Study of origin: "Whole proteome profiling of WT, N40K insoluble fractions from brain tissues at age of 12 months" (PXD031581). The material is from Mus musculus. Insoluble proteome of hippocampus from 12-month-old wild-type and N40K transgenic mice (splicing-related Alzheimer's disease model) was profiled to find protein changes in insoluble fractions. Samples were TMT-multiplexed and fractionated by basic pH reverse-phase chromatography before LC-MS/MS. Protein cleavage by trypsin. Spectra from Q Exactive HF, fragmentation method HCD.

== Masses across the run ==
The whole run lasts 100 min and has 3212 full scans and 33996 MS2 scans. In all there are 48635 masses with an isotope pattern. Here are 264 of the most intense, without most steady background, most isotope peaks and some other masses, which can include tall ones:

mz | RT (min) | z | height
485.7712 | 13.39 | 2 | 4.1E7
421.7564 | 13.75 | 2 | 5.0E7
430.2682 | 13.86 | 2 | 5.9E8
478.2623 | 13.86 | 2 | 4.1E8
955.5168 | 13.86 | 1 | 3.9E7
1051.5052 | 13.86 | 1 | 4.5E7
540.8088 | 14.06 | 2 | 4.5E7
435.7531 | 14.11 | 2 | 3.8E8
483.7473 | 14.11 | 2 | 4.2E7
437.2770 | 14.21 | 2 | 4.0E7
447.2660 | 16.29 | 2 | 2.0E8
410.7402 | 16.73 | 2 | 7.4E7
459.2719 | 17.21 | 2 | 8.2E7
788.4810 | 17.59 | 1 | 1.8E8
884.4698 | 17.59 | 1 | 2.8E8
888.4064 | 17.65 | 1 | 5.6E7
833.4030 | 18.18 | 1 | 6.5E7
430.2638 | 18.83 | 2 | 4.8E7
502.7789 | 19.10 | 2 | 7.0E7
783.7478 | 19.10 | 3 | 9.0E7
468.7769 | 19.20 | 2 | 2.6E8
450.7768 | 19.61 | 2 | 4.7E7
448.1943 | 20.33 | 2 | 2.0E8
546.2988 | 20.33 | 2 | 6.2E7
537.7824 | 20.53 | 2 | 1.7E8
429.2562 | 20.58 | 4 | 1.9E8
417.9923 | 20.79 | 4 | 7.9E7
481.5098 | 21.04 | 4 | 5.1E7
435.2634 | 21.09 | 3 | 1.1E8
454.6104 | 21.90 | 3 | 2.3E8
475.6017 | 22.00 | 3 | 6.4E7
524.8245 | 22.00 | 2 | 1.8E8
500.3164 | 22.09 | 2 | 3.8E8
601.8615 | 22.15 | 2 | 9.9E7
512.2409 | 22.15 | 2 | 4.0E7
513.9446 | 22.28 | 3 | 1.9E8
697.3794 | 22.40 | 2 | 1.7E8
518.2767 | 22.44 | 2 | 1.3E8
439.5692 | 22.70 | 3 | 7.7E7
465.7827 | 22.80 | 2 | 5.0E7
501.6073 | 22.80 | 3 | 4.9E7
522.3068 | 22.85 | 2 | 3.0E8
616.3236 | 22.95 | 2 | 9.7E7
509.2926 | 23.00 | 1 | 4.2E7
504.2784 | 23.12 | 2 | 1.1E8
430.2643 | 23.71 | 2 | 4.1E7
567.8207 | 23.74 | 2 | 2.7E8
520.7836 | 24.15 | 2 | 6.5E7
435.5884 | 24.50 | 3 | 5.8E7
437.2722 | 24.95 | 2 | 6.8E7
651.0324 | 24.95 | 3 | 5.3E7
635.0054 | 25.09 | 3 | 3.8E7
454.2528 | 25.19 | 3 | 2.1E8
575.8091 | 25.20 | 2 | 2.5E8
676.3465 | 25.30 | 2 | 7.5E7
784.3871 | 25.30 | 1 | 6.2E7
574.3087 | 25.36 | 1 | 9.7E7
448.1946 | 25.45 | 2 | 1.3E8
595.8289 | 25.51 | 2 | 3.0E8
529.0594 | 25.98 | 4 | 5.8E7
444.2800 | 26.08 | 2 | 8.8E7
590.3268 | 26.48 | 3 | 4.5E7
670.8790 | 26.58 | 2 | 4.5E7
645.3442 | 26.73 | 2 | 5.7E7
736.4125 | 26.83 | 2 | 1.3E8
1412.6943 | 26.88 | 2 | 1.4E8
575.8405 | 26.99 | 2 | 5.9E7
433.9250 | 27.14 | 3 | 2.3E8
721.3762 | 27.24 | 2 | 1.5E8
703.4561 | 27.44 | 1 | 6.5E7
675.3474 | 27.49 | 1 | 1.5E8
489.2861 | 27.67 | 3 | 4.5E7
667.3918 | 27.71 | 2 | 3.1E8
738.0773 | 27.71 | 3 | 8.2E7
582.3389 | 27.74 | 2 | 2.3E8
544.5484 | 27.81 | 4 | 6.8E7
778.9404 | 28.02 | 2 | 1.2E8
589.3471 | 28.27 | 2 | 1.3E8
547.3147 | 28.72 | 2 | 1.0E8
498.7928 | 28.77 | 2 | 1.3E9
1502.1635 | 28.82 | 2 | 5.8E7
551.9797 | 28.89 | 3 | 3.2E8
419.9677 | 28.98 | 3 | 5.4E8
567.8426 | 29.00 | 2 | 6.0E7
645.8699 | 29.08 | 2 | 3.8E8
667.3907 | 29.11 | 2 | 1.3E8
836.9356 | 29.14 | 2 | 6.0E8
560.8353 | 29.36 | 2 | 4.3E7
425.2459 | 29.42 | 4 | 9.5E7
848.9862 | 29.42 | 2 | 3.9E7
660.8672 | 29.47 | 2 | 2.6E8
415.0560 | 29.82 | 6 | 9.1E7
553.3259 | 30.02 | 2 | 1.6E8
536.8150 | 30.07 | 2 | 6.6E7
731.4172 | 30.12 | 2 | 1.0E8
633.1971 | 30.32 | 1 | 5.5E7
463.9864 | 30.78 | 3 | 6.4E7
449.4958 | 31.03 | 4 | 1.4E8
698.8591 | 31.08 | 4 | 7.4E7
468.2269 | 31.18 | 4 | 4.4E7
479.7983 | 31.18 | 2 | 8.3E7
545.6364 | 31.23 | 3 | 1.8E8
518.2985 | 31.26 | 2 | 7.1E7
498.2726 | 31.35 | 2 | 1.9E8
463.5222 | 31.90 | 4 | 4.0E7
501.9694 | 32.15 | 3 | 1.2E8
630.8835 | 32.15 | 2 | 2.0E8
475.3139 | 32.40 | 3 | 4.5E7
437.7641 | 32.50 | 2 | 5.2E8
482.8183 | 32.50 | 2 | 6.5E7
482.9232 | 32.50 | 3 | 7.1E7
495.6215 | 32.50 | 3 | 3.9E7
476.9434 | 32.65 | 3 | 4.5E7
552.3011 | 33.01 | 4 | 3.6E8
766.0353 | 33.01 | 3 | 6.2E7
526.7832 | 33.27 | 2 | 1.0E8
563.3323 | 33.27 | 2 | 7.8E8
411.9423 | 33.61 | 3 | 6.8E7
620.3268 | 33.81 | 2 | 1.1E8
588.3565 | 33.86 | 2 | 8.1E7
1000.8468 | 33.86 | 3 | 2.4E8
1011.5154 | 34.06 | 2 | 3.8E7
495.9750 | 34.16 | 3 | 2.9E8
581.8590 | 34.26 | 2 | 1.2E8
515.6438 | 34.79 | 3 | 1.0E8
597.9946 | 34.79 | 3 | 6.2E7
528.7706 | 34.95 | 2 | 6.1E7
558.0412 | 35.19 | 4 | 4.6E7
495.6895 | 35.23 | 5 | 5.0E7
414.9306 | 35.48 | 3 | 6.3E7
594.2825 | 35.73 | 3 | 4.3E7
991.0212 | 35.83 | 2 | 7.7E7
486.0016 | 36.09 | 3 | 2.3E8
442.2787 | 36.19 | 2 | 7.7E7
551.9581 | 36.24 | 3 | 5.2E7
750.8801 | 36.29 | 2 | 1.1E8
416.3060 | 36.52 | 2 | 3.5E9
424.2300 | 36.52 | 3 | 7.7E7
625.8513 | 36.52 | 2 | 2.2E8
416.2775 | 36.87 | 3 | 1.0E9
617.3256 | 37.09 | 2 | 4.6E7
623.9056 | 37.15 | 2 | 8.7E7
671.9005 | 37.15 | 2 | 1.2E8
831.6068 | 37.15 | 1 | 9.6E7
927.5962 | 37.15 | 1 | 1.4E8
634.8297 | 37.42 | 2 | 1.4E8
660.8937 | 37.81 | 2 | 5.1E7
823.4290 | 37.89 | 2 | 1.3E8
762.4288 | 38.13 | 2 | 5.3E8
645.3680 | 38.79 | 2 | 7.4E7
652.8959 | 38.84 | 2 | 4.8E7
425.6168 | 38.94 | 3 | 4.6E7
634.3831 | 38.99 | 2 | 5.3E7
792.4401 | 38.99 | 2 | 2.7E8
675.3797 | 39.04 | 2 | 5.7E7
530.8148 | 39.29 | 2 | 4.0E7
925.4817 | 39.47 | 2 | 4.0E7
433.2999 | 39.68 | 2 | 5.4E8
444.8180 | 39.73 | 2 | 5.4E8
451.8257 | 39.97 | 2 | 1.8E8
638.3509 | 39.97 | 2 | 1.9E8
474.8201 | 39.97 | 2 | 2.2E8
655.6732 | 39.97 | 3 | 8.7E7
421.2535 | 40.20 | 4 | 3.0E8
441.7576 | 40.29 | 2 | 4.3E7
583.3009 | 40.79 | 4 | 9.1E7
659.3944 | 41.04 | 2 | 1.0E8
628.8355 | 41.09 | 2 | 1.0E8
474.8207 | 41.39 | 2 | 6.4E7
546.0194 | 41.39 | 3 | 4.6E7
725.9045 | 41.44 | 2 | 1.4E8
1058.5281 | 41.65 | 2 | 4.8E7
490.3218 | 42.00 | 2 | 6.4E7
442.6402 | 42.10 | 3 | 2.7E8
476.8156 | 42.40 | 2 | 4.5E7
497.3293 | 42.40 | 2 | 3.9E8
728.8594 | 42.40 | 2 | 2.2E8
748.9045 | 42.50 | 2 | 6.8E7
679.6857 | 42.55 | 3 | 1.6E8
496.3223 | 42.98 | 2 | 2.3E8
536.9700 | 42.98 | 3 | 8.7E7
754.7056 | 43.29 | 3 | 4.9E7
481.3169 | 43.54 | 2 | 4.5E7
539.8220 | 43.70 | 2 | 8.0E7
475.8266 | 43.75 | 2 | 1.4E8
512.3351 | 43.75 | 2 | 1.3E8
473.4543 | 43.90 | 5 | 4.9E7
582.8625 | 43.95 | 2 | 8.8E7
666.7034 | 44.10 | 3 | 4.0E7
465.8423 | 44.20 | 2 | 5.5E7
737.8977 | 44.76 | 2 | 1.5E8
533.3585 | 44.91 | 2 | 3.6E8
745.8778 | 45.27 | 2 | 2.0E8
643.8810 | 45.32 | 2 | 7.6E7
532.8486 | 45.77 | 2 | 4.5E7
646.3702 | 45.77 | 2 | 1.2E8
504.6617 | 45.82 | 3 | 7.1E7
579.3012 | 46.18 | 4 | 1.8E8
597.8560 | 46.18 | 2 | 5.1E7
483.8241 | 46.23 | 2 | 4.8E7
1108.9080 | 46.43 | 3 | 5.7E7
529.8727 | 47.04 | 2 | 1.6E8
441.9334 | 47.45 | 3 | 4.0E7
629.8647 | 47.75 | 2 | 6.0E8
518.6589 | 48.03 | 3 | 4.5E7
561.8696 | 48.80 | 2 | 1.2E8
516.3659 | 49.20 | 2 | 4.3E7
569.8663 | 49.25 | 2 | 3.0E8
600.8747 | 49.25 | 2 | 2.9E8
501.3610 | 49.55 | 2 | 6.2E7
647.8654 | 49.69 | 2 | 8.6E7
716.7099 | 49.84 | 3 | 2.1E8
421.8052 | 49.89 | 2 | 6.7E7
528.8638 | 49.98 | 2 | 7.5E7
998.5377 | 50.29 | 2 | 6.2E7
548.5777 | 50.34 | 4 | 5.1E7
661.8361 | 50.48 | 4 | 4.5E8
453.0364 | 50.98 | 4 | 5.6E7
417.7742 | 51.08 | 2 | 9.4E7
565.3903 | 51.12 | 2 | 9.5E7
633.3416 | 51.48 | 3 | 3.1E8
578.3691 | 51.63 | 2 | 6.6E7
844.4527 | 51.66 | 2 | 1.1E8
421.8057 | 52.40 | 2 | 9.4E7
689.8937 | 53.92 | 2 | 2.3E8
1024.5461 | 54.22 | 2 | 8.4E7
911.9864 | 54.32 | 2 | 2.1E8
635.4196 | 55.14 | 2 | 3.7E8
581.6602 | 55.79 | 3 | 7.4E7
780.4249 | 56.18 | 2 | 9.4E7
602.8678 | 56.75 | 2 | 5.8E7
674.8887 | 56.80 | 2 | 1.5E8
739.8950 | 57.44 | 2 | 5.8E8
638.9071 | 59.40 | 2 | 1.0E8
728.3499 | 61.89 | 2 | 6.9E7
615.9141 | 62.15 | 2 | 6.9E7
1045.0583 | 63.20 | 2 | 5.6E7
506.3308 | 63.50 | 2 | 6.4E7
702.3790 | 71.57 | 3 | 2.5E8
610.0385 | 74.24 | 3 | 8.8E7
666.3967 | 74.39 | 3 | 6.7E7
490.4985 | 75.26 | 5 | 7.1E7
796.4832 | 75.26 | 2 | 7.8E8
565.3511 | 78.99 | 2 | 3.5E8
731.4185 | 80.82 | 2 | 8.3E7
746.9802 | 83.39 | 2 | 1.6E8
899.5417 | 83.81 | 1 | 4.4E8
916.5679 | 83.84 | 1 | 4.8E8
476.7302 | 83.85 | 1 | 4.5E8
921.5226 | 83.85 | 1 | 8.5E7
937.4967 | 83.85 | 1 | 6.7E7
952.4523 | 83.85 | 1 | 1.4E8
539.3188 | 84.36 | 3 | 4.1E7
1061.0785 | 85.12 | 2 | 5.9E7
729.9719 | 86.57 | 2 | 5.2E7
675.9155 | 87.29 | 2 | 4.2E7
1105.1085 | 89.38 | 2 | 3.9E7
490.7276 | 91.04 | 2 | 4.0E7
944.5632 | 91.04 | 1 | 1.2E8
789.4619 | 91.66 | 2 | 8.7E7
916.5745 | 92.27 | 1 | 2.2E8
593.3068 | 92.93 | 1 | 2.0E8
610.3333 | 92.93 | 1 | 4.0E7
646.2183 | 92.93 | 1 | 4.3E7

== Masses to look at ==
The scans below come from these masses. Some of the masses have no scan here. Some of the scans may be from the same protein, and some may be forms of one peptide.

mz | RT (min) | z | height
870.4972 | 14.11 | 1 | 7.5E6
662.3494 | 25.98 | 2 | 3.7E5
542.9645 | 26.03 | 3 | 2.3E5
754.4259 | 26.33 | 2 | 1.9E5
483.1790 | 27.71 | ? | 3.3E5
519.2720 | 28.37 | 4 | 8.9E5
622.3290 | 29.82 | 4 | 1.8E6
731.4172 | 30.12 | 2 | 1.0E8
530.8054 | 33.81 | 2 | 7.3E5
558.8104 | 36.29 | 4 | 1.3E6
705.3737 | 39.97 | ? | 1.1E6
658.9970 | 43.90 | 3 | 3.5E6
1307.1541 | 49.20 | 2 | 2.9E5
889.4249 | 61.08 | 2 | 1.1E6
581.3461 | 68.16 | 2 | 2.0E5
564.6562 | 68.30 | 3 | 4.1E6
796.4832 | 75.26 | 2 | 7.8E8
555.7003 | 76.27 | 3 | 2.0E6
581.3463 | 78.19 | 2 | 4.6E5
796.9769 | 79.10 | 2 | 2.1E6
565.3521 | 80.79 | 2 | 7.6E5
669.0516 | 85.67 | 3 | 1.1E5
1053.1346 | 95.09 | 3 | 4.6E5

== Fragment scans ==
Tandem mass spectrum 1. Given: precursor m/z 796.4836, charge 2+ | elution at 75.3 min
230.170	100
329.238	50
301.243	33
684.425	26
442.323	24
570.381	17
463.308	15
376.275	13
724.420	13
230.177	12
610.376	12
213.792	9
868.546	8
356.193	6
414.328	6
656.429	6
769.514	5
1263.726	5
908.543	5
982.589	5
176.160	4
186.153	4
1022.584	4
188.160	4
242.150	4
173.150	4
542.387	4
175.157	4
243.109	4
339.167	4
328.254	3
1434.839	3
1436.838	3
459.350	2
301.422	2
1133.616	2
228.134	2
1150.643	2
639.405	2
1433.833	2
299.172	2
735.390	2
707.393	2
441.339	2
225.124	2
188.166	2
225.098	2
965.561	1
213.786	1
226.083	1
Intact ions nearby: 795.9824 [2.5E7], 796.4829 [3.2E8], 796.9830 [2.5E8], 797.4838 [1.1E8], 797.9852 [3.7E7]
Likeliest peptide: [TMT6plex]-VIQNLANFSK[TMT6plex] (99%)
Source protein: Ras/Rap GTPase-activating protein SynGAP (Syngap1, F6SEU4)
Peaks accounted for: 230.170 -> whole tag, 329.238 -> b1, 301.243 -> a1, 684.425 -> b4, 442.323 -> b2, 570.381 -> b3, 463.308 -> y2, 376.275 -> y1, 724.420 -> y4, 610.376 -> y3, 868.546 -> b6, 356.193 -> IQN internal, 414.328 -> a2, 656.429 -> a4, 1263.726 -> y9, 908.543 -> y6, 982.589 -> b7, 1022.584 -> y7, 242.150 -> IQ internal, 542.387 -> a3, 243.109 -> QN internal, 1133.616 -> y8-NH3, 228.134 -> NL internal, 1150.643 -> y8, 299.172 -> NLA internal, 707.393 -> y4-NH3, 965.561 -> b7-NH3

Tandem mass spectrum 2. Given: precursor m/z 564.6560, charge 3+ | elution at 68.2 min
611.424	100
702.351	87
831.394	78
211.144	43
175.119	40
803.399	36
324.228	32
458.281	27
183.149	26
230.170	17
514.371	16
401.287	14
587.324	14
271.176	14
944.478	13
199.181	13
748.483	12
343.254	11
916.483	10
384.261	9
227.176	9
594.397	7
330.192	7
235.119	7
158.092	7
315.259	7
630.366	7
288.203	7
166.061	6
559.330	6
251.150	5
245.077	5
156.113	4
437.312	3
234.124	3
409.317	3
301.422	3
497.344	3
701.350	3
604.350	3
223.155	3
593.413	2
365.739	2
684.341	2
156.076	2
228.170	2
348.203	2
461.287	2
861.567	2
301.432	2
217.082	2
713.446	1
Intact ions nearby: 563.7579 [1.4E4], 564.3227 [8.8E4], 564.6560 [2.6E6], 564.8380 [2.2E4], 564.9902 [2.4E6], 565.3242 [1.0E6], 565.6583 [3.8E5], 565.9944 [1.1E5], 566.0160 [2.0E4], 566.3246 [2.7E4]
Likeliest peptide: [TMT6plex]-LDEDEIHPLLIR (99%)
Source protein: Ras/Rap GTPase-activating protein SynGAP (Syngap1, F6SEU4)
Peaks accounted for: 611.424 -> y5, 702.351 -> b4, 831.394 -> b5, 211.144 -> PL internal, 175.119 -> y1, 803.399 -> a5, 324.228 -> PLL internal, 458.281 -> b2, 183.149 -> PL-CO internal, 230.170 -> whole tag, 514.371 -> y4, 401.287 -> y3, 587.324 -> b3, 271.176 -> y2-NH3, 944.478 -> b6, 199.181 -> LL-CO internal, 748.483 -> y6, 343.254 -> b1, 916.483 -> a6, 384.261 -> y3-NH3, 227.176 -> LL internal, 594.397 -> y5-NH3, 235.119 -> HP internal, 158.092 -> y1-NH3, 315.259 -> a1, 288.203 -> y2, 559.330 -> a3, 251.150 -> IH internal, 245.077 -> DE internal, 437.312 -> PLLI internal, 497.344 -> y4-NH3, 223.155 -> IH-CO internal, 684.341 -> b4-H2O, 348.203 -> IHP internal, 461.287 -> IHPL internal, 861.567 -> y7, 217.082 -> DE-CO internal

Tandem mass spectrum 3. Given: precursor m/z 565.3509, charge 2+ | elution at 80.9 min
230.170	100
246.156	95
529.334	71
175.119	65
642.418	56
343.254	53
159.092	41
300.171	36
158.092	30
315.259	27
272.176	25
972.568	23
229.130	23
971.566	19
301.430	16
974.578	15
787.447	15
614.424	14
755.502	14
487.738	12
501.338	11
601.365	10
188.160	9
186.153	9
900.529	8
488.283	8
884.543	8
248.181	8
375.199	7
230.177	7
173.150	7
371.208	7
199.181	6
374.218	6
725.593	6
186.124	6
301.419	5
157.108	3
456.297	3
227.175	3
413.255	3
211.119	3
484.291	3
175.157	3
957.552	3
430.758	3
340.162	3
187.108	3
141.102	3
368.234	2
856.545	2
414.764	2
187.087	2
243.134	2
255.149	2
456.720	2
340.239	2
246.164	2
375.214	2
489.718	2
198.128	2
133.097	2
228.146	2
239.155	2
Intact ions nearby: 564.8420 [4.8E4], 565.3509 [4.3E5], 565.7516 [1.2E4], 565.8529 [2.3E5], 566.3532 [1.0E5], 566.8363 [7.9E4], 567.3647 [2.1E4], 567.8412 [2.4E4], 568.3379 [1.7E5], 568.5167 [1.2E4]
Likeliest peptide: [TMT6plex]-LWIIEAR (99%)
Source protein: Ras/Rap GTPase-activating protein SynGAP (Syngap1, F6SEU4)
Peaks accounted for: 230.170 -> whole tag, 246.156 -> y2, 529.334 -> b2, 175.119 -> y1, 642.418 -> b3, 343.254 -> b1, 159.092 -> W immonium, 300.171 -> WI internal, 158.092 -> y1-NH3, 315.259 -> a1, 272.176 -> WI-CO internal, 229.130 -> y2-NH3, 787.447 -> y6, 614.424 -> a3, 755.502 -> b4, 501.338 -> a2, 601.365 -> y5, 488.283 -> y4, 884.543 -> b5, 375.199 -> y3, 199.181 -> II-CO internal, 157.108 -> y1-H2O, 227.175 -> II internal, 413.255 -> WII internal, 856.545 -> a5, 243.134 -> IE internal, 228.146 -> y2-H2O

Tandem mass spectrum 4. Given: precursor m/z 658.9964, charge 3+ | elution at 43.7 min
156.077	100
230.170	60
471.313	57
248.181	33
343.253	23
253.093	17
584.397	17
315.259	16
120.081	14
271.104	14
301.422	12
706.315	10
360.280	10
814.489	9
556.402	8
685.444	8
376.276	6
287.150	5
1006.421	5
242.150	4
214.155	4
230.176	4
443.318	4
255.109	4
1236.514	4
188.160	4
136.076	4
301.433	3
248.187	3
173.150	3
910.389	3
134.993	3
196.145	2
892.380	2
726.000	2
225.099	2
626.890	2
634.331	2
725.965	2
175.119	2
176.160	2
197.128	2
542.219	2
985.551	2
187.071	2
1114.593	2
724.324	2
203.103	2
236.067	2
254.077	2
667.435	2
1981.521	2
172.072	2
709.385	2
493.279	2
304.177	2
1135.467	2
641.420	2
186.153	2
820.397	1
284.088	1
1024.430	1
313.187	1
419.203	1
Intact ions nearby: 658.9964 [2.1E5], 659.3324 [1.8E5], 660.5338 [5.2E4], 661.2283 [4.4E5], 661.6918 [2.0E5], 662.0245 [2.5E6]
Likeliest peptide: [TMT6plex]-LQITENGEFRN[Deamidated]TADH (85%)
Source protein: Ras/Rap GTPase-activating protein SynGAP (Syngap1, F6SEU4)
Peaks accounted for: 156.077 -> y1, 230.170 -> whole tag, 471.313 -> b2, 343.253 -> b1, 253.093 -> y2-H2O, 584.397 -> b3, 315.259 -> a1, 120.081 -> F immonium, 271.104 -> y2, 814.489 -> b5, 556.402 -> a3, 685.444 -> b4, 242.150 -> QI internal, 214.155 -> QI-CO internal, 443.318 -> a2, 985.551 -> b7, 187.071 -> GE internal, 1114.593 -> b8, 667.435 -> b4-H2O, 172.072 -> NG internal, 709.385 -> b10^2+, 304.177 -> FR internal, 419.203 -> FRN[Deamidated] internal

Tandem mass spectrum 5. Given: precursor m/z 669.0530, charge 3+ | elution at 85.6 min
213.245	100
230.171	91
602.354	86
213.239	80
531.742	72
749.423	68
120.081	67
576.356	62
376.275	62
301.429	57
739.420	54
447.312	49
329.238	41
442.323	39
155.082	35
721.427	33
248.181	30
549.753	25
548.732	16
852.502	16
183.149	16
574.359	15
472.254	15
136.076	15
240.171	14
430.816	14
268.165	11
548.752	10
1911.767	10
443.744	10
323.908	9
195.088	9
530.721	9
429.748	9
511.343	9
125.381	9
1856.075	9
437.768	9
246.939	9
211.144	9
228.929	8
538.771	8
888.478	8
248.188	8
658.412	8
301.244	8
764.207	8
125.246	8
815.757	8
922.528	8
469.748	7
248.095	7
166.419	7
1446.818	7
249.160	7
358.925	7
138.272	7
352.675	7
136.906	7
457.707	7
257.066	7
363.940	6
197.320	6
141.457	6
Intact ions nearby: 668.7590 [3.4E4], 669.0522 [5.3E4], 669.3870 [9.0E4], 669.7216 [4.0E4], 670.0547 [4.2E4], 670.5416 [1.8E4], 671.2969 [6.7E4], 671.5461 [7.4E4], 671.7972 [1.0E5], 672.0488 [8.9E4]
Likeliest peptide: [TMT6plex]-VLC[Carbamidomethyl]FHGPLLYEAK[TMT6plex] (99%)
Source protein: Mortality factor 4-like protein 1 (Morf4l1, P60762)
Peaks accounted for: 230.171 -> whole tag, 602.354 -> b3, 749.423 -> b4, 120.081 -> F immonium, 576.356 -> y3, 376.275 -> y1, 739.420 -> y4, 447.312 -> y2, 329.238 -> b1, 442.323 -> b2, 155.082 -> GP internal, 721.427 -> a4, 852.502 -> y5, 183.149 -> PL-CO internal, 574.359 -> a3, 472.254 -> b6^2+, 136.076 -> Y immonium, 268.165 -> GPL internal, 443.744 -> b5^2+, 195.088 -> HG internal, 211.144 -> PL internal, 301.244 -> a1

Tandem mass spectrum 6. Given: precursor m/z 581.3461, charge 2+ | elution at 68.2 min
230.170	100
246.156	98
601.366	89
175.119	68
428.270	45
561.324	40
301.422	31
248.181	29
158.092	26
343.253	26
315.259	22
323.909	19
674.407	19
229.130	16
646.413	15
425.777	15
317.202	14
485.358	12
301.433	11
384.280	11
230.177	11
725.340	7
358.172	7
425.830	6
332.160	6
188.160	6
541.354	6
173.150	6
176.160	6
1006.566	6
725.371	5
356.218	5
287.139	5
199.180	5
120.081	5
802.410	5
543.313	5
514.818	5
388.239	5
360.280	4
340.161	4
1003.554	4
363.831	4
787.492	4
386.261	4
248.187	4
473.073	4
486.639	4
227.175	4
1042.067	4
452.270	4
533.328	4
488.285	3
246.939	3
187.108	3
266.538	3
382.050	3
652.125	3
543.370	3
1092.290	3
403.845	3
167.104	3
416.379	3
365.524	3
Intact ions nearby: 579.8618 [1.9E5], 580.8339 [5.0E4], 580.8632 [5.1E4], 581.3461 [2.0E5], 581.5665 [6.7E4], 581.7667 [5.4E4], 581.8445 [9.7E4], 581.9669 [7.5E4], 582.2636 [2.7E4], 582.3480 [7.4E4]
Against scan 3, the neutral mass is about 31.99 Da heavier. The peaks in common include scan 3's b1, y1, y2, y4 and y5. Shifted by that mass: scan 3's b2 to 561.324, b3 to 674.407, b4 to 787.492.
Likeliest peptide: [TMT6plex]-LW[Dioxidation]IIEAR (90%)
Source protein: Ras/Rap GTPase-activating protein SynGAP (Syngap1, F6SEU4)
Peaks accounted for: 230.170 -> whole tag, 246.156 -> y2, 601.366 -> y5, 175.119 -> y1, 561.324 -> b2, 158.092 -> y1-NH3, 343.253 -> b1, 315.259 -> a1, 674.407 -> b3, 229.130 -> y2-NH3, 646.413 -> a3, 358.172 -> y3-NH3, 332.160 -> W[Dioxidation]I internal, 356.218 -> IIE internal, 199.180 -> II-CO internal, 802.410 -> y6-NH3, 543.313 -> b2-H2O, 787.492 -> b4, 227.175 -> II internal, 533.328 -> a2, 488.285 -> y4

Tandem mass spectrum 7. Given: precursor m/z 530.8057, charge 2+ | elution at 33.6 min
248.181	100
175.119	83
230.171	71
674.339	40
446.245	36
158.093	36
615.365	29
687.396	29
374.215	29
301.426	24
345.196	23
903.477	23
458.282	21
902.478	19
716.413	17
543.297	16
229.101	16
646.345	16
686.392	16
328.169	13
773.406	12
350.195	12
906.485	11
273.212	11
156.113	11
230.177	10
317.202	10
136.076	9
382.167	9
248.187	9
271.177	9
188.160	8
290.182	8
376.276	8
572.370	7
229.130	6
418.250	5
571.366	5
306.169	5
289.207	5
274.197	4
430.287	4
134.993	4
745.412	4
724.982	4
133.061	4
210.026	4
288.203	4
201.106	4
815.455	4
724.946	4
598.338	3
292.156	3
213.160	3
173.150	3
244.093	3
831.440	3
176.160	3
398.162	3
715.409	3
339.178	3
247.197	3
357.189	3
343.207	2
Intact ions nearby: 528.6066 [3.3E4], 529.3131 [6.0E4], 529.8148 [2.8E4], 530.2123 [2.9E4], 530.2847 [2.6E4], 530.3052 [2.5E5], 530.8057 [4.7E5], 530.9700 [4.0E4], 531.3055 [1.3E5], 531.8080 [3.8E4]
Likeliest peptide: [TMT6plex]-SQ[Deamidated]PMVLR (99%)
Source protein: Ras/Rap GTPase-activating protein SynGAP (Syngap1, F6SEU4)
Peaks accounted for: 175.119 -> y1, 230.171 -> whole tag, 674.339 -> b4, 446.245 -> b2, 158.093 -> y1-NH3, 615.365 -> y5, 543.297 -> b3, 646.345 -> a4, 328.169 -> PMV internal, 773.406 -> b5, 317.202 -> b1, 271.177 -> y2-NH3, 418.250 -> a2, 289.207 -> a1, 745.412 -> a5, 288.203 -> y2, 598.338 -> y5-NH3

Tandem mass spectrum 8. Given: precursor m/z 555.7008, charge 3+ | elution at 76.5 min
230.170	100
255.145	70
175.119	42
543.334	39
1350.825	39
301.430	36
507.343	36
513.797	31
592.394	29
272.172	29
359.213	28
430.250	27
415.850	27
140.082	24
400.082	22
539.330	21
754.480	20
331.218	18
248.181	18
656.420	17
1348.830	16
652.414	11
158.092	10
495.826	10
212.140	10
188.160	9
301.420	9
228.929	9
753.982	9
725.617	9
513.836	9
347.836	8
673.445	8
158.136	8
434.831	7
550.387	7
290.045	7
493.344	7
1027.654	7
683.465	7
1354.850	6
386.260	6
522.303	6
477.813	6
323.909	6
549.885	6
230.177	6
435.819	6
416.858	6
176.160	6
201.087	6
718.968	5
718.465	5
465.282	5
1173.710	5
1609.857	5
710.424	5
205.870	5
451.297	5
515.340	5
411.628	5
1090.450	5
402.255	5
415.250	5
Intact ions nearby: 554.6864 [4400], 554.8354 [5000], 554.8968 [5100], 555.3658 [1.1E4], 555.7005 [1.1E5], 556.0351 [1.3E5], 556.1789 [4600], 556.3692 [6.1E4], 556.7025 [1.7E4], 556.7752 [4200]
Likeliest peptide: [TMT6plex]-EALLK[TMT6plex]LGPLPR (99%)
Source protein: Ras/Rap GTPase-activating protein SynGAP (Syngap1, F6SEU4)
Peaks accounted for: 230.170 -> whole tag, 255.145 -> y2-NH3, 175.119 -> y1, 543.334 -> b3, 507.343 -> b5^2+, 592.394 -> b7^2+, 272.172 -> y2, 359.213 -> b1, 430.250 -> b2, 539.330 -> y5, 331.218 -> a1, 656.420 -> b4, 652.414 -> y6, 158.092 -> y1-NH3, 522.303 -> y5-NH3, 465.282 -> y4-NH3, 515.340 -> a3, 402.255 -> a2

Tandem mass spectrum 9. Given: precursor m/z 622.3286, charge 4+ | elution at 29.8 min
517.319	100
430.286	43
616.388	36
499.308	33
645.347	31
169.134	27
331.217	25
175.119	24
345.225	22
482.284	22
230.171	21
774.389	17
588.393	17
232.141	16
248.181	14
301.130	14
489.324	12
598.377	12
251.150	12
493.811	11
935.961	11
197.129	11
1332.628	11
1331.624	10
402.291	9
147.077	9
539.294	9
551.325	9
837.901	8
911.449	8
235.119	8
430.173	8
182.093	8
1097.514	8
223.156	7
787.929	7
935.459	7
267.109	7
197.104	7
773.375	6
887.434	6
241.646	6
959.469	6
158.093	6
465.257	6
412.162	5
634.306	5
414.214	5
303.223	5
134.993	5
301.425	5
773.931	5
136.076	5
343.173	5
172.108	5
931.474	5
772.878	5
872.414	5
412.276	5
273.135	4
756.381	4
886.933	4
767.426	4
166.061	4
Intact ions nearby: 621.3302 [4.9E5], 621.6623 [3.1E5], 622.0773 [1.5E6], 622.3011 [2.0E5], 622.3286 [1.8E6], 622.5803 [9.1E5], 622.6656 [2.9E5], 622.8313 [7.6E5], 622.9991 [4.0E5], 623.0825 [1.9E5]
Likeliest peptide: [TMT6plex]-TVSVPVEGRPHGEHEYHLGR as its M+1 isotope (99%)
Source protein: Ras/Rap GTPase-activating protein SynGAP (Syngap1, F6SEU4)
Peaks accounted for: 517.319 -> b3, 430.286 -> b2, 616.388 -> b4, 499.308 -> b3-H2O, 645.347 -> y5, 169.134 -> VP-CO internal, 331.217 -> b1, 175.119 -> y1, 345.225 -> y3, 482.284 -> y4, 230.171 -> whole tag, 774.389 -> y6, 588.393 -> a4, 232.141 -> y2, 301.130 -> YH internal, 489.324 -> a3, 598.377 -> b4-H2O, 251.150 -> HL internal, 935.961 -> y16^2+ isotope, 197.129 -> VP internal, 1332.628 -> y11 isotope, 1331.624 -> y11, 402.291 -> a2, 539.294 -> PVEGR internal, 911.449 -> y7, 235.119 -> PH internal, 430.173 -> HEY internal, 1097.514 -> y9, 223.156 -> HL-CO internal, 787.929 -> b13^2+, 935.459 -> y16^2+, 267.109 -> EH internal, 773.375 -> y13^2+ isotope, 887.434 -> y15^2+ isotope, 241.646 -> y4^2+, 158.093 -> y1-NH3, 465.257 -> y4-NH3, 412.162 -> HEY-H2O internal, 414.214 -> YHL internal, 303.223 -> a1, 136.076 -> Y immonium, 343.173 -> EGR internal, 772.878 -> y13^2+, 412.276 -> b2-H2O, 273.135 -> YH-CO internal, 756.381 -> y6-H2O, 886.933 -> y15^2+

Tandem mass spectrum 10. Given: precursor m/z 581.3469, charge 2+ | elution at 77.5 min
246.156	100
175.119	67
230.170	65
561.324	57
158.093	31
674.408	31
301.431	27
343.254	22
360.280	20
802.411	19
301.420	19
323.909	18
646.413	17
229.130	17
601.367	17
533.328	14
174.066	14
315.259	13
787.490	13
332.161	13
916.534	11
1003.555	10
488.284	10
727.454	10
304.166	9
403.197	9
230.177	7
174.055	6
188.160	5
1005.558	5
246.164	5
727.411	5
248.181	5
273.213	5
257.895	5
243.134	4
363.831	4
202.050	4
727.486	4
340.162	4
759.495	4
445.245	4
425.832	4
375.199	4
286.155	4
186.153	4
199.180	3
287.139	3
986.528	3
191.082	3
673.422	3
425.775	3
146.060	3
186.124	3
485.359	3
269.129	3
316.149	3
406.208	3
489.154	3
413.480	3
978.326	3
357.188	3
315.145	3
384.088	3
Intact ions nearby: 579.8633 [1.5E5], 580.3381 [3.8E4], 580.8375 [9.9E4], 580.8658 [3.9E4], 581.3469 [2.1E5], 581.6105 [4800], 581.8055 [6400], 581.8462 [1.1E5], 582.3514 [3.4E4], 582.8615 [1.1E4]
The same precursor as scan 6, but 9 min later. Recurring here: scan 6's b1, b2, b3, b4, y1, y2, y4 and y5.
Likeliest peptide: [TMT6plex]-LW[Dioxidation]IIEAR (90%)
Source protein: Ras/Rap GTPase-activating protein SynGAP (Syngap1, F6SEU4)
Peaks accounted for: 246.156 -> y2, 175.119 -> y1, 230.170 -> whole tag, 561.324 -> b2, 158.093 -> y1-NH3, 674.408 -> b3, 343.254 -> b1, 802.411 -> y6-NH3, 646.413 -> a3, 229.130 -> y2-NH3, 601.367 -> y5, 533.328 -> a2, 315.259 -> a1, 787.490 -> b4, 332.161 -> W[Dioxidation]I internal, 916.534 -> b5, 488.284 -> y4, 304.166 -> W[Dioxidation]I-CO internal, 243.134 -> IE internal, 759.495 -> a4, 445.245 -> W[Dioxidation]II internal, 375.199 -> y3, 357.188 -> y3-H2O

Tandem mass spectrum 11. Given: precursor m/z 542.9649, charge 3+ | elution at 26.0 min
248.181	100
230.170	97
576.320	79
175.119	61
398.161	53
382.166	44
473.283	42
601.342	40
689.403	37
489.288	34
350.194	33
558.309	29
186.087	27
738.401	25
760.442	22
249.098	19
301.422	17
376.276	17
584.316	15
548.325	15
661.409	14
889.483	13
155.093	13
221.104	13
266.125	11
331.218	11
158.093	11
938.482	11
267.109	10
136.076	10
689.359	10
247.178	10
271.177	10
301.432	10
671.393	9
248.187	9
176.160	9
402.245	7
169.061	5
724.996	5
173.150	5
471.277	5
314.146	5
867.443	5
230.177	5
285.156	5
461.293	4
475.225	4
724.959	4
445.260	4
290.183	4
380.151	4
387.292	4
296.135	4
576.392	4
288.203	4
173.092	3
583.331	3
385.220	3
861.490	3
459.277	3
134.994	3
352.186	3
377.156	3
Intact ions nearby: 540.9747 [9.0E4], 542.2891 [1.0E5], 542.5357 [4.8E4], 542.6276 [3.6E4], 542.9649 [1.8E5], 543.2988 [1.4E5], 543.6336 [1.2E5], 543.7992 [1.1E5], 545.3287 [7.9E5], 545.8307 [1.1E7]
Likeliest peptide: [TMT6plex]-TASSLAEHQANLR (99%)
Source protein: Ras/Rap GTPase-activating protein SynGAP (Syngap1, F6SEU4)
Peaks accounted for: 230.170 -> whole tag, 576.320 -> b4, 175.119 -> y1, 473.283 -> y4, 601.342 -> y5, 689.403 -> b5, 489.288 -> b3, 558.309 -> b4-H2O, 186.087 -> AN internal, 738.401 -> y6, 760.442 -> b6, 249.098 -> EH-H2O internal, 584.316 -> y5-NH3, 548.325 -> a4, 661.409 -> a5, 889.483 -> b7, 266.125 -> HQ internal, 331.218 -> b1, 158.093 -> y1-NH3, 938.482 -> y8, 267.109 -> EH internal, 271.177 -> y2-NH3, 671.393 -> b5-H2O, 402.245 -> y3, 471.277 -> b3-H2O, 314.146 -> QAN internal, 867.443 -> y7, 461.293 -> a3, 288.203 -> y2, 385.220 -> y3-NH3, 861.490 -> a7

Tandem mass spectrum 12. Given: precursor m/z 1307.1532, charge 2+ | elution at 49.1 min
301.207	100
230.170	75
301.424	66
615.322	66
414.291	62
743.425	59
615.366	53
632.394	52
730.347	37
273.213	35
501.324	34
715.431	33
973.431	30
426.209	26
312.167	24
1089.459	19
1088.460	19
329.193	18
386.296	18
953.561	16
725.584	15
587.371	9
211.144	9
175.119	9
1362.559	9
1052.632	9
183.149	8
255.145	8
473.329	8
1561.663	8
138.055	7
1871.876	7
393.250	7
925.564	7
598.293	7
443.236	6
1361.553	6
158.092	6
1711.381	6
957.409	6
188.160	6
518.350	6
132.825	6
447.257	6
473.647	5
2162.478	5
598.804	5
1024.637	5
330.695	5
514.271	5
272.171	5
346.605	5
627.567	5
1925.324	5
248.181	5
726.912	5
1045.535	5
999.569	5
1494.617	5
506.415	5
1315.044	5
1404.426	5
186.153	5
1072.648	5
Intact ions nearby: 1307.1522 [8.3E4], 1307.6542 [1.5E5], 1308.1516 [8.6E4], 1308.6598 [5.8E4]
Likeliest peptide: [TMT6plex]-ALSNQPIVTVSADDQDDTANGPR (99%)
Source protein: Cadherin-11 (Cdh11, P55288)
Peaks accounted for: 301.207 -> b1, 230.170 -> whole tag, 615.322 -> y6, 414.291 -> b2, 743.425 -> b5, 615.366 -> b4, 730.347 -> y7, 273.213 -> a1, 501.324 -> b3, 715.431 -> a5, 973.431 -> y9, 426.209 -> y4-NH3, 312.167 -> y3-NH3, 1089.459 -> y10 isotope, 1088.460 -> y10, 329.193 -> y3, 386.296 -> a2, 953.561 -> b7, 587.371 -> a4, 211.144 -> PI internal, 175.119 -> y1, 1362.559 -> y13 isotope, 1052.632 -> b8, 183.149 -> PI-CO internal, 255.145 -> y2-NH3, 473.329 -> a3, 1561.663 -> y15, 925.564 -> a7, 598.293 -> y6-NH3, 443.236 -> y4, 1361.553 -> y13, 158.092 -> y1-NH3, 1024.637 -> a8, 514.271 -> y5, 272.171 -> y2

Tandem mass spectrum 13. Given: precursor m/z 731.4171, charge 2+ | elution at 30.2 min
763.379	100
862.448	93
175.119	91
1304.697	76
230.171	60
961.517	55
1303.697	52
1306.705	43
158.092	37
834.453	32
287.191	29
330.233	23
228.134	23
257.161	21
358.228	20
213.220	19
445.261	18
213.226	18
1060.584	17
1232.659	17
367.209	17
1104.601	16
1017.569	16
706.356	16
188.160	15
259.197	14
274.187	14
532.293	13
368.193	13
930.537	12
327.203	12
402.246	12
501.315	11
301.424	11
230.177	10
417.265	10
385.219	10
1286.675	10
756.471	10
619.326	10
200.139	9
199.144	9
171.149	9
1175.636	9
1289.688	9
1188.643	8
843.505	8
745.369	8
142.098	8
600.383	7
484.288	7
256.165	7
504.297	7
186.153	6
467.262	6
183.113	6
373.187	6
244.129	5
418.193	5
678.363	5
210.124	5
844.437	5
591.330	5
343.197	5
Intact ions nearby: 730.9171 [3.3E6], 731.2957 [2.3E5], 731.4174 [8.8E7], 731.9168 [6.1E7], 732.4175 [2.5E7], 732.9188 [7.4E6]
Likeliest peptide: [TMT6plex]-GASSSSGVVVQVR (99%)
Source protein: Protein stum homolog (Stum, Q0VBF8)
Peaks accounted for: 763.379 -> b7, 862.448 -> b8, 175.119 -> y1, 230.171 -> whole tag, 961.517 -> b9, 158.092 -> y1-NH3, 834.453 -> a8, 287.191 -> b1, 330.233 -> a2, 228.134 -> VQ internal, 257.161 -> y2-NH3, 358.228 -> b2, 445.261 -> b3, 1060.584 -> b10, 1104.601 -> y11, 1017.569 -> y10, 706.356 -> b6, 259.197 -> a1, 274.187 -> y2, 532.293 -> b4, 930.537 -> y9, 327.203 -> VVQ internal, 402.246 -> y3, 501.315 -> y4, 417.265 -> a3, 385.219 -> y3-NH3, 756.471 -> y7, 619.326 -> b5, 200.139 -> VQ-CO internal, 199.144 -> VV internal, 171.149 -> VV-CO internal, 1175.636 -> y12, 1188.643 -> b11, 843.505 -> y8, 745.369 -> b7-H2O, 600.383 -> y5, 484.288 -> y4-NH3, 256.165 -> GVV internal, 504.297 -> a4, 244.129 -> SGV internal, 678.363 -> a6, 844.437 -> b8-H2O, 591.330 -> a5, 343.197 -> SGVV internal

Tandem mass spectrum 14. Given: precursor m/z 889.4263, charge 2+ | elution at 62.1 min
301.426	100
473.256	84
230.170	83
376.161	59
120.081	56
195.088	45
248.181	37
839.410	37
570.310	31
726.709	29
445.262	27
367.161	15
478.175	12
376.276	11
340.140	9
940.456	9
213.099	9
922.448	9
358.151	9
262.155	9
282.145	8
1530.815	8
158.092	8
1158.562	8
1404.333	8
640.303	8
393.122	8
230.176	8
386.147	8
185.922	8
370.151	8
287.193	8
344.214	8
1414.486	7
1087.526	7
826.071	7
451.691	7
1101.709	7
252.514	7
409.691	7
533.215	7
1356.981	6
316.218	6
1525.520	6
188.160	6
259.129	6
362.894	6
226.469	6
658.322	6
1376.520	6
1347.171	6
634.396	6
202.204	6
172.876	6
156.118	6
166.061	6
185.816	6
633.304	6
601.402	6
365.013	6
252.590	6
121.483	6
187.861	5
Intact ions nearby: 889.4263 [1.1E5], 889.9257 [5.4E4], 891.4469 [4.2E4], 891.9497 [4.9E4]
Likeliest peptide: [TMT6plex]-GGEPPGDTFAPFHGY (99%)
Source protein: Ras/Rap GTPase-activating protein SynGAP (Syngap1, F6SEU4)
Peaks accounted for: 473.256 -> b3, 230.170 -> whole tag, 376.161 -> y3, 120.081 -> F immonium, 839.410 -> b7, 570.310 -> b4, 445.262 -> a3, 367.161 -> PPGD internal, 940.456 -> b8, 922.448 -> b8-H2O, 358.151 -> y3-H2O, 1158.562 -> b10, 287.193 -> b1, 344.214 -> b2, 1087.526 -> b9, 316.218 -> a2

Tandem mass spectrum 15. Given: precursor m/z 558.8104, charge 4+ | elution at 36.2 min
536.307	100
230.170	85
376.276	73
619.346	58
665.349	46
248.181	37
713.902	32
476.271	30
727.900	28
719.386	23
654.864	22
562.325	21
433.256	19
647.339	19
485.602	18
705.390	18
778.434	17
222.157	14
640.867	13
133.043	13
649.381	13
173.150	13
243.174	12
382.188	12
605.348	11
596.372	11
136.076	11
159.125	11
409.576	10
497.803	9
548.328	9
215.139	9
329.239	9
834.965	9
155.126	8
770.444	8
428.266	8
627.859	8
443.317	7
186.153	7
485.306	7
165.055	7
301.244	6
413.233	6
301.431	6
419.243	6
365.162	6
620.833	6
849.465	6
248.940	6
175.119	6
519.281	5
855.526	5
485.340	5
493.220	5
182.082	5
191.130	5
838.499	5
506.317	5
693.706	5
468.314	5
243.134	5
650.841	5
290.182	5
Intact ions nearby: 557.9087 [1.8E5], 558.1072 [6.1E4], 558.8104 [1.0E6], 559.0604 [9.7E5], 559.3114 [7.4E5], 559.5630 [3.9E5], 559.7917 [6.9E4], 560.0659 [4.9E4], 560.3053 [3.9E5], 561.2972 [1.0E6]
Likeliest peptide: [TMT6plex]-VRQLERENAELEC[Carbamidomethyl]K[TMT6plex] (99%)
Source protein: Keratin, type I cuticular Ha3-II (Krt33b, Q61897) (or a close relative), a common contaminant
Peaks accounted for: 536.307 -> y2, 230.170 -> whole tag, 376.276 -> y1, 619.346 -> b8-NH3^2+, 665.349 -> y3, 727.900 -> b10^2+, 719.386 -> b10-NH3^2+, 654.864 -> b9-NH3^2+, 562.325 -> b7-NH3^2+, 647.339 -> y3-H2O, 485.602 -> b10^3+, 778.434 -> y4, 133.043 -> C(cam) immonium, 243.174 -> b2^2+, 596.372 -> b3-NH3, 497.803 -> b6-NH3^2+, 215.139 -> LE-CO internal, 329.239 -> b1, 428.266 -> b5^2+, 627.859 -> b8^2+, 301.244 -> a1, 519.281 -> y2-NH3, 855.526 -> b5, 485.340 -> b2, 838.499 -> b5-NH3, 506.317 -> b6^2+, 468.314 -> b2-NH3, 243.134 -> LE internal

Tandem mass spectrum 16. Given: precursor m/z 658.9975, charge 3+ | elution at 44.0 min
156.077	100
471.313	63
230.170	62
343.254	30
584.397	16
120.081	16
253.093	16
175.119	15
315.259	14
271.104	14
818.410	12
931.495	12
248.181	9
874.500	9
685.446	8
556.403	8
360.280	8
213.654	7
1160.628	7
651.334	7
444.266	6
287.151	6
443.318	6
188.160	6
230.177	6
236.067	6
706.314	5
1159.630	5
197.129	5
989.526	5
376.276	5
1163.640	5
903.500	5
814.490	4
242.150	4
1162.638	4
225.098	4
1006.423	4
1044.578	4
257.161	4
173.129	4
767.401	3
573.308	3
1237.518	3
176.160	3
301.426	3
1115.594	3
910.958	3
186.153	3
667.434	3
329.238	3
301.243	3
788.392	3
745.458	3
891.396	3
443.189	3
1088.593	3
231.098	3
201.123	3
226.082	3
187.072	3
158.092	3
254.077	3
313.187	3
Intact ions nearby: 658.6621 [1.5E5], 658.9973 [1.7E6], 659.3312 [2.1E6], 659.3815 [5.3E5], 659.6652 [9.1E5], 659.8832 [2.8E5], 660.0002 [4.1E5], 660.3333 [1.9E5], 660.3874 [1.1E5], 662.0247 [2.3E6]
The same precursor as scan 4 and at about the same time. A modification may sit on another residue here, which would move the fragments between the two sites. Shared peaks include that scan's b1, b2, b3, b4, b5, y1 and y2.
Likeliest peptide: [TMT6plex]-LQITEN[Deamidated]GEFRNTADH (60%); or [TMT6plex]-LQITENGEFRN[Deamidated]TADH (30%)
Source protein: Ras/Rap GTPase-activating protein SynGAP (Syngap1, F6SEU4)
Fragments explained for the first candidate: 156.077 -> y1, 471.313 -> b2, 230.170 -> whole tag, 343.254 -> b1, 584.397 -> b3, 120.081 -> F immonium, 253.093 -> y2-H2O, 315.259 -> a1, 271.104 -> y2, 685.446 -> b4, 556.403 -> a3, 443.318 -> a2, 814.490 -> b5, 242.150 -> QI internal, 667.434 -> b4-H2O, 443.189 -> y4, 231.098 -> TE internal, 187.072 -> GE internal

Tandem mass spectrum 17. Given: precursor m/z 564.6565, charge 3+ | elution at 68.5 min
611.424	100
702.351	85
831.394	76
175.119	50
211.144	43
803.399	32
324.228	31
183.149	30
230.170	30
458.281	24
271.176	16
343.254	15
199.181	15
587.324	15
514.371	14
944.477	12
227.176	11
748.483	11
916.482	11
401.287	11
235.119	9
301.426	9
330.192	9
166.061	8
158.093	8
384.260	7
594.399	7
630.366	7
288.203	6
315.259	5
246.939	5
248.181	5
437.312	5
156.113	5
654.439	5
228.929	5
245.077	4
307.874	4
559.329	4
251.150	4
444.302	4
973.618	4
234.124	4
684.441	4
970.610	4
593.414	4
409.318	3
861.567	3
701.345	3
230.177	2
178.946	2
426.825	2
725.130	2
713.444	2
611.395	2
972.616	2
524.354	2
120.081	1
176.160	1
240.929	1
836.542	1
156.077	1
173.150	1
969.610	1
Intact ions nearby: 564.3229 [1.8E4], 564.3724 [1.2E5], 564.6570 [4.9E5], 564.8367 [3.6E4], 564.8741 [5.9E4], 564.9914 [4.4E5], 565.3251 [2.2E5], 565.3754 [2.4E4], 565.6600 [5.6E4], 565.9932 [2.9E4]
Same precursor as scan 2 and at about the same time. Shared peaks include scan 2's b6, y1, y2, y3, y4, y5, y6 and y7.
Likeliest peptide: [TMT6plex]-LDEDEIHPLLIR (99%)
Source protein: Ras/Rap GTPase-activating protein SynGAP (Syngap1, F6SEU4)
Peaks accounted for: 611.424 -> y5, 702.351 -> b4, 831.394 -> b5, 175.119 -> y1, 211.144 -> PL internal, 803.399 -> a5, 324.228 -> PLL internal, 183.149 -> PL-CO internal, 230.170 -> whole tag, 458.281 -> b2, 271.176 -> y2-NH3, 343.254 -> b1, 199.181 -> LL-CO internal, 587.324 -> b3, 514.371 -> y4, 944.477 -> b6, 227.176 -> LL internal, 748.483 -> y6, 916.482 -> a6, 401.287 -> y3, 235.119 -> HP internal, 158.093 -> y1-NH3, 384.260 -> y3-NH3, 594.399 -> y5-NH3, 288.203 -> y2, 315.259 -> a1, 437.312 -> PLLI internal, 245.077 -> DE internal, 559.329 -> a3, 251.150 -> IH internal, 861.567 -> y7

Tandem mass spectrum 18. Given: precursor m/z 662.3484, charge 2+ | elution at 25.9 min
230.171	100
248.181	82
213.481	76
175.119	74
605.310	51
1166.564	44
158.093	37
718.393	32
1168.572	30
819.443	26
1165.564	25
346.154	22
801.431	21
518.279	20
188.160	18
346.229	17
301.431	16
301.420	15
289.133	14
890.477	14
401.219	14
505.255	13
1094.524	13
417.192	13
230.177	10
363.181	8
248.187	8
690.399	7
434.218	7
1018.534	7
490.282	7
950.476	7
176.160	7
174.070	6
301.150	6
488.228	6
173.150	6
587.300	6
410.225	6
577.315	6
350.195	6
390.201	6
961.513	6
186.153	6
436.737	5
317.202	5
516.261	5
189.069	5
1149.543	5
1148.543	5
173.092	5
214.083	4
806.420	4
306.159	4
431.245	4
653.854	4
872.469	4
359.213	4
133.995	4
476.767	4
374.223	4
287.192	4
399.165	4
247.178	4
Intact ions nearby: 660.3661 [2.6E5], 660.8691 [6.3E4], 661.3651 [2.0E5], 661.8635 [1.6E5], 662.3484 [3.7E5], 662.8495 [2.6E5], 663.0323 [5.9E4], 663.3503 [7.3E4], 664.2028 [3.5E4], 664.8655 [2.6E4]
Likeliest peptide: [TMT6plex]-GSGSSITAAGMR (99%)
Source protein: Ras/Rap GTPase-activating protein SynGAP (Syngap1, F6SEU4)
Peaks accounted for: 230.171 -> whole tag, 175.119 -> y1, 605.310 -> b5, 158.093 -> y1-NH3, 718.393 -> b6, 819.443 -> b7, 346.154 -> y3-NH3, 801.431 -> b7-H2O, 518.279 -> b4, 346.229 -> a2, 289.133 -> y2-NH3, 890.477 -> b8, 505.255 -> y5, 417.192 -> y4-NH3, 363.181 -> y3, 690.399 -> a6, 434.218 -> y4, 1018.534 -> b10, 490.282 -> a4, 950.476 -> y10, 301.150 -> TAAG internal, 488.228 -> y5-NH3, 587.300 -> b5-H2O, 577.315 -> a5, 961.513 -> b9, 189.069 -> GM internal, 173.092 -> TA internal, 806.420 -> y8, 306.159 -> y2, 431.245 -> b3, 872.469 -> b8-H2O, 374.223 -> b2, 287.192 -> b1

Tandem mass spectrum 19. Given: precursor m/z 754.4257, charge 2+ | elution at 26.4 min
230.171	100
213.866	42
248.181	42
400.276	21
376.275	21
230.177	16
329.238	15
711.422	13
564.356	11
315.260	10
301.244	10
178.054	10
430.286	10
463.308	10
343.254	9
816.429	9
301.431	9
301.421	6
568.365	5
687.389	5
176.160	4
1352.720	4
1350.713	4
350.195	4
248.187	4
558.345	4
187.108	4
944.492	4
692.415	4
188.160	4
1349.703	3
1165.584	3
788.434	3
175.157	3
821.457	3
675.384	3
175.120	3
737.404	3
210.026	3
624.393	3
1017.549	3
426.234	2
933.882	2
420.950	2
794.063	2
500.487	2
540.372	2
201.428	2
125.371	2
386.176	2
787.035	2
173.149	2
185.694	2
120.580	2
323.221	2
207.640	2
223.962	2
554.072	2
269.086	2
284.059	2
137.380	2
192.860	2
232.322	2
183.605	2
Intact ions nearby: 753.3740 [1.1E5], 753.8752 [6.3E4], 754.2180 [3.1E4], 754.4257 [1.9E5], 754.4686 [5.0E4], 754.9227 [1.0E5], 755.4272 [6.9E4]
Likeliest peptide: [TMT6plex]-LSQEEQTSK[TMT6plex] (99%)
Source protein: Ras/Rap GTPase-activating protein SynGAP (Syngap1, F6SEU4)
Peaks accounted for: 230.171 -> whole tag, 376.275 -> y1, 564.356 -> y3, 315.260 -> a1, 430.286 -> b2, 463.308 -> y2, 343.254 -> b1, 816.429 -> b5, 687.389 -> b4, 558.345 -> b3, 944.492 -> b6, 692.415 -> y4, 1165.584 -> y8, 788.434 -> a5, 821.457 -> y5, 675.384 -> y4-NH3

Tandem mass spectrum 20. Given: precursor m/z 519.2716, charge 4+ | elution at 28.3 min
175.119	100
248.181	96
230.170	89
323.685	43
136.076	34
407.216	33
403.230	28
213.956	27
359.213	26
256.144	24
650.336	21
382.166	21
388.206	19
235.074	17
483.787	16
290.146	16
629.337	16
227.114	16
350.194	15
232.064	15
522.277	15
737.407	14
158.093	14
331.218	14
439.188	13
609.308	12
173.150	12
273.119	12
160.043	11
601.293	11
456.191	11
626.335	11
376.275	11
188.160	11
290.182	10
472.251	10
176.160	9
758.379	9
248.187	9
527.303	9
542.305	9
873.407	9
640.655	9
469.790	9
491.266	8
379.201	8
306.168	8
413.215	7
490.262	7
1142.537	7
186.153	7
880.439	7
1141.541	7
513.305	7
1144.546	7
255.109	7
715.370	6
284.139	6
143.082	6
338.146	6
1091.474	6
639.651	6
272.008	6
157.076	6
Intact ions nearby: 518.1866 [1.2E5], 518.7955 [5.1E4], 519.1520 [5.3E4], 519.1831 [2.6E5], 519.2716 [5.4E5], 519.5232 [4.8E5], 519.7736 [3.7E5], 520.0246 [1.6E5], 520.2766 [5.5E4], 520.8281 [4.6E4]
Likeliest peptide: [TMT6plex]-EYSK[TMT6plex]SMDESRLDR (99%)
Source protein: Ras/Rap GTPase-activating protein SynGAP (Syngap1, F6SEU4)
Peaks accounted for: 175.119 -> y1, 230.170 -> whole tag, 323.685 -> y5^2+, 136.076 -> Y immonium, 403.230 -> y3, 359.213 -> b1, 650.336 -> b7^2+, 388.206 -> y6^2+, 483.787 -> b4^2+, 290.146 -> y2, 629.337 -> y5-NH3, 522.277 -> b2, 158.093 -> y1-NH3, 331.218 -> a1, 609.308 -> b3, 273.119 -> y2-NH3, 472.251 -> SRLD internal, 758.379 -> b9^2+, 527.303 -> b5^2+, 542.305 -> y4-NH3, 873.407 -> y7-NH3, 379.201 -> y6-H2O^2+, 1091.474 -> y9-NH3

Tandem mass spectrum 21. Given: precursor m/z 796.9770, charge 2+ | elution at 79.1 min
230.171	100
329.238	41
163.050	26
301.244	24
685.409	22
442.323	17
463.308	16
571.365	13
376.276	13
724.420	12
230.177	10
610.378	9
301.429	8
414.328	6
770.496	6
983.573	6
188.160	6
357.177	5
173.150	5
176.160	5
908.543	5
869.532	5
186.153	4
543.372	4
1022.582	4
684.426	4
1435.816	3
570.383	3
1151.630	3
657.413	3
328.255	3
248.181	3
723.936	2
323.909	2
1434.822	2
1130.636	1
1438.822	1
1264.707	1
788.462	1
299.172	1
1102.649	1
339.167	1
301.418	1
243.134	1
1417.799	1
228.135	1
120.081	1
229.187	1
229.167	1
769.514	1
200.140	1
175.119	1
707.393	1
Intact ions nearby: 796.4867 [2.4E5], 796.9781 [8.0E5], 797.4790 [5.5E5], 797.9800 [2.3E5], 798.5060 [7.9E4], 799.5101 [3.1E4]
Relative to scan 1, the neutral mass is about 0.99 Da heavier. The peaks in common include scan 1's b1, b2, y1, y2, y3, y4, y6 and y7. Shifted by that mass: scan 1's b3 to 571.365, b4 to 685.409, b6 to 869.532, b7 to 983.573, y8 to 1151.630.
Likeliest peptide: [TMT6plex]-VIQ[Deamidated]NLANFSK[TMT6plex] (98%)
Source protein: Ras/Rap GTPase-activating protein SynGAP (Syngap1, F6SEU4)
Peaks accounted for: 230.171 -> whole tag, 329.238 -> b1, 301.244 -> a1, 685.409 -> b4, 442.323 -> b2, 463.308 -> y2, 571.365 -> b3, 376.276 -> y1, 724.420 -> y4, 610.378 -> y3, 414.328 -> a2, 983.573 -> b7, 357.177 -> IQ[Deamidated]N internal, 908.543 -> y6, 869.532 -> b6, 543.372 -> a3, 1022.582 -> y7, 1151.630 -> y8, 657.413 -> a4, 1130.636 -> b8, 1264.707 -> y9, 788.462 -> precursor-NH3^2+, 299.172 -> NLA internal, 1102.649 -> a8, 243.134 -> IQ[Deamidated] internal, 228.135 -> NL internal, 120.081 -> F immonium, 200.140 -> NL-CO internal, 707.393 -> y4-NH3

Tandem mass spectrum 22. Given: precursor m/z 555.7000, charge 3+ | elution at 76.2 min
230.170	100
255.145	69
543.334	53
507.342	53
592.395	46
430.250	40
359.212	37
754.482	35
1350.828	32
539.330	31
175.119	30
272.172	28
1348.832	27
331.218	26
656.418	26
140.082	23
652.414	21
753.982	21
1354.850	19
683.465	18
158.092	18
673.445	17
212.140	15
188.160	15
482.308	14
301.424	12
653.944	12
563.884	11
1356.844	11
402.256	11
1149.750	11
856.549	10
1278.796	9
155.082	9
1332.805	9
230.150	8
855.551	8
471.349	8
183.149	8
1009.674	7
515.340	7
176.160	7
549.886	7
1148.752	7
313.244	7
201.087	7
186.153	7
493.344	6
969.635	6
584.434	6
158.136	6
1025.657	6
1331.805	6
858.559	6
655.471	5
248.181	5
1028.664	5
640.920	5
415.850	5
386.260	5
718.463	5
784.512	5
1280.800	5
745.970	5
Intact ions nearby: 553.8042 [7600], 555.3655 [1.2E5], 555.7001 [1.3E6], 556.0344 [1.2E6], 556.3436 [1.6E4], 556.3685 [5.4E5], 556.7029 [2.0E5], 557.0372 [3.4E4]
The same precursor as scan 8 and at about the same time. Shared peaks include that scan's b3, b4, b5^2+, b7^2+, y1, y2, y5 and y6.
Likeliest peptide: [TMT6plex]-EALLK[TMT6plex]LGPLPR (99%)
Source protein: Ras/Rap GTPase-activating protein SynGAP (Syngap1, F6SEU4)
Peaks accounted for: 230.170 -> whole tag, 255.145 -> y2-NH3, 543.334 -> b3, 507.342 -> b5^2+, 592.395 -> b7^2+, 430.250 -> b2, 359.212 -> b1, 539.330 -> y5, 175.119 -> y1, 272.172 -> y2, 331.218 -> a1, 656.418 -> b4, 652.414 -> y6, 158.092 -> y1-NH3, 482.308 -> y4, 653.944 -> y10^2+, 563.884 -> b6^2+, 402.256 -> a2, 155.082 -> GP internal, 471.349 -> LK[TMT6plex] internal, 1009.674 -> y7, 515.340 -> a3, 584.434 -> LLK[TMT6plex] internal, 655.471 -> ALLK[TMT6plex] internal, 640.920 -> b8^2+

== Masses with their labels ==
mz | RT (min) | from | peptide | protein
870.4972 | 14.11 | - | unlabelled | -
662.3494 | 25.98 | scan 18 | [TMT6plex]-GSGSSITAAGMR | Syngap1
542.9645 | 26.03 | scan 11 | [TMT6plex]-TASSLAEHQANLR | Syngap1
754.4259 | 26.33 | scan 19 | [TMT6plex]-LSQEEQTSK[TMT6plex] | Syngap1
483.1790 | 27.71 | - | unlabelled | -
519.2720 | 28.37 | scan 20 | [TMT6plex]-EYSK[TMT6plex]SMDESRLDR | Syngap1
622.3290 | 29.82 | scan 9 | [TMT6plex]-TVSVPVEGRPHGEHEYHLGR as its M+1 isotope | Syngap1
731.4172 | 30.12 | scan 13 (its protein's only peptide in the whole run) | [TMT6plex]-GASSSSGVVVQVR | Stum (rests on one peptide)
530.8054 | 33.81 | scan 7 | [TMT6plex]-SQ[Deamidated]PMVLR | Syngap1
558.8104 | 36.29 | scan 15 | [TMT6plex]-VRQLERENAELEC[Carbamidomethyl]K[TMT6plex] | Krt33b (or a close relative), a contaminant
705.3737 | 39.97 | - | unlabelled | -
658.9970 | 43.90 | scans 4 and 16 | [TMT6plex]-LQITENGEFRN[Deamidated]TADH | Syngap1
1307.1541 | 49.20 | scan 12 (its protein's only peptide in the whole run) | [TMT6plex]-ALSNQPIVTVSADDQDDTANGPR | Cdh11 (rests on one peptide)
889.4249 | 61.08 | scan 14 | [TMT6plex]-GGEPPGDTFAPFHGY | Syngap1
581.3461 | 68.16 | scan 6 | [TMT6plex]-LW[Dioxidation]IIEAR | Syngap1
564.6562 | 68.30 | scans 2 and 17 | [TMT6plex]-LDEDEIHPLLIR | Syngap1
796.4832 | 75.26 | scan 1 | [TMT6plex]-VIQNLANFSK[TMT6plex] | Syngap1
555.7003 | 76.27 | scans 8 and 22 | [TMT6plex]-EALLK[TMT6plex]LGPLPR | Syngap1
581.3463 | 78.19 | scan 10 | [TMT6plex]-LW[Dioxidation]IIEAR | Syngap1
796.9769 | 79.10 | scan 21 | [TMT6plex]-VIQ[Deamidated]NLANFSK[TMT6plex] | Syngap1
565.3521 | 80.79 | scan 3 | [TMT6plex]-LWIIEAR | Syngap1
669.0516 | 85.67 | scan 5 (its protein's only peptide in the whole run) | [TMT6plex]-VLC[Carbamidomethyl]FHGPLLYEAK[TMT6plex] | Morf4l1 (rests on one peptide)
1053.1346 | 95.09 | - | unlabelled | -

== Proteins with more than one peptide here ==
- Scans 1, 2, 3, 4, 6, 7, 8, 9, 10, 11, 14, 16, 17, 18, 19, 20, 21 and 22: 12 peptides of Ras/Rap GTPase-activating protein SynGAP (Syngap1, F6SEU4). These scans cover residues 59-70, 85-104, 266-272, 532-544, 629-638, 706-716, 743-749, 894-905, 968-982, 1179-1191, 1221-1229 and 1326-1340 of its 1340 residues.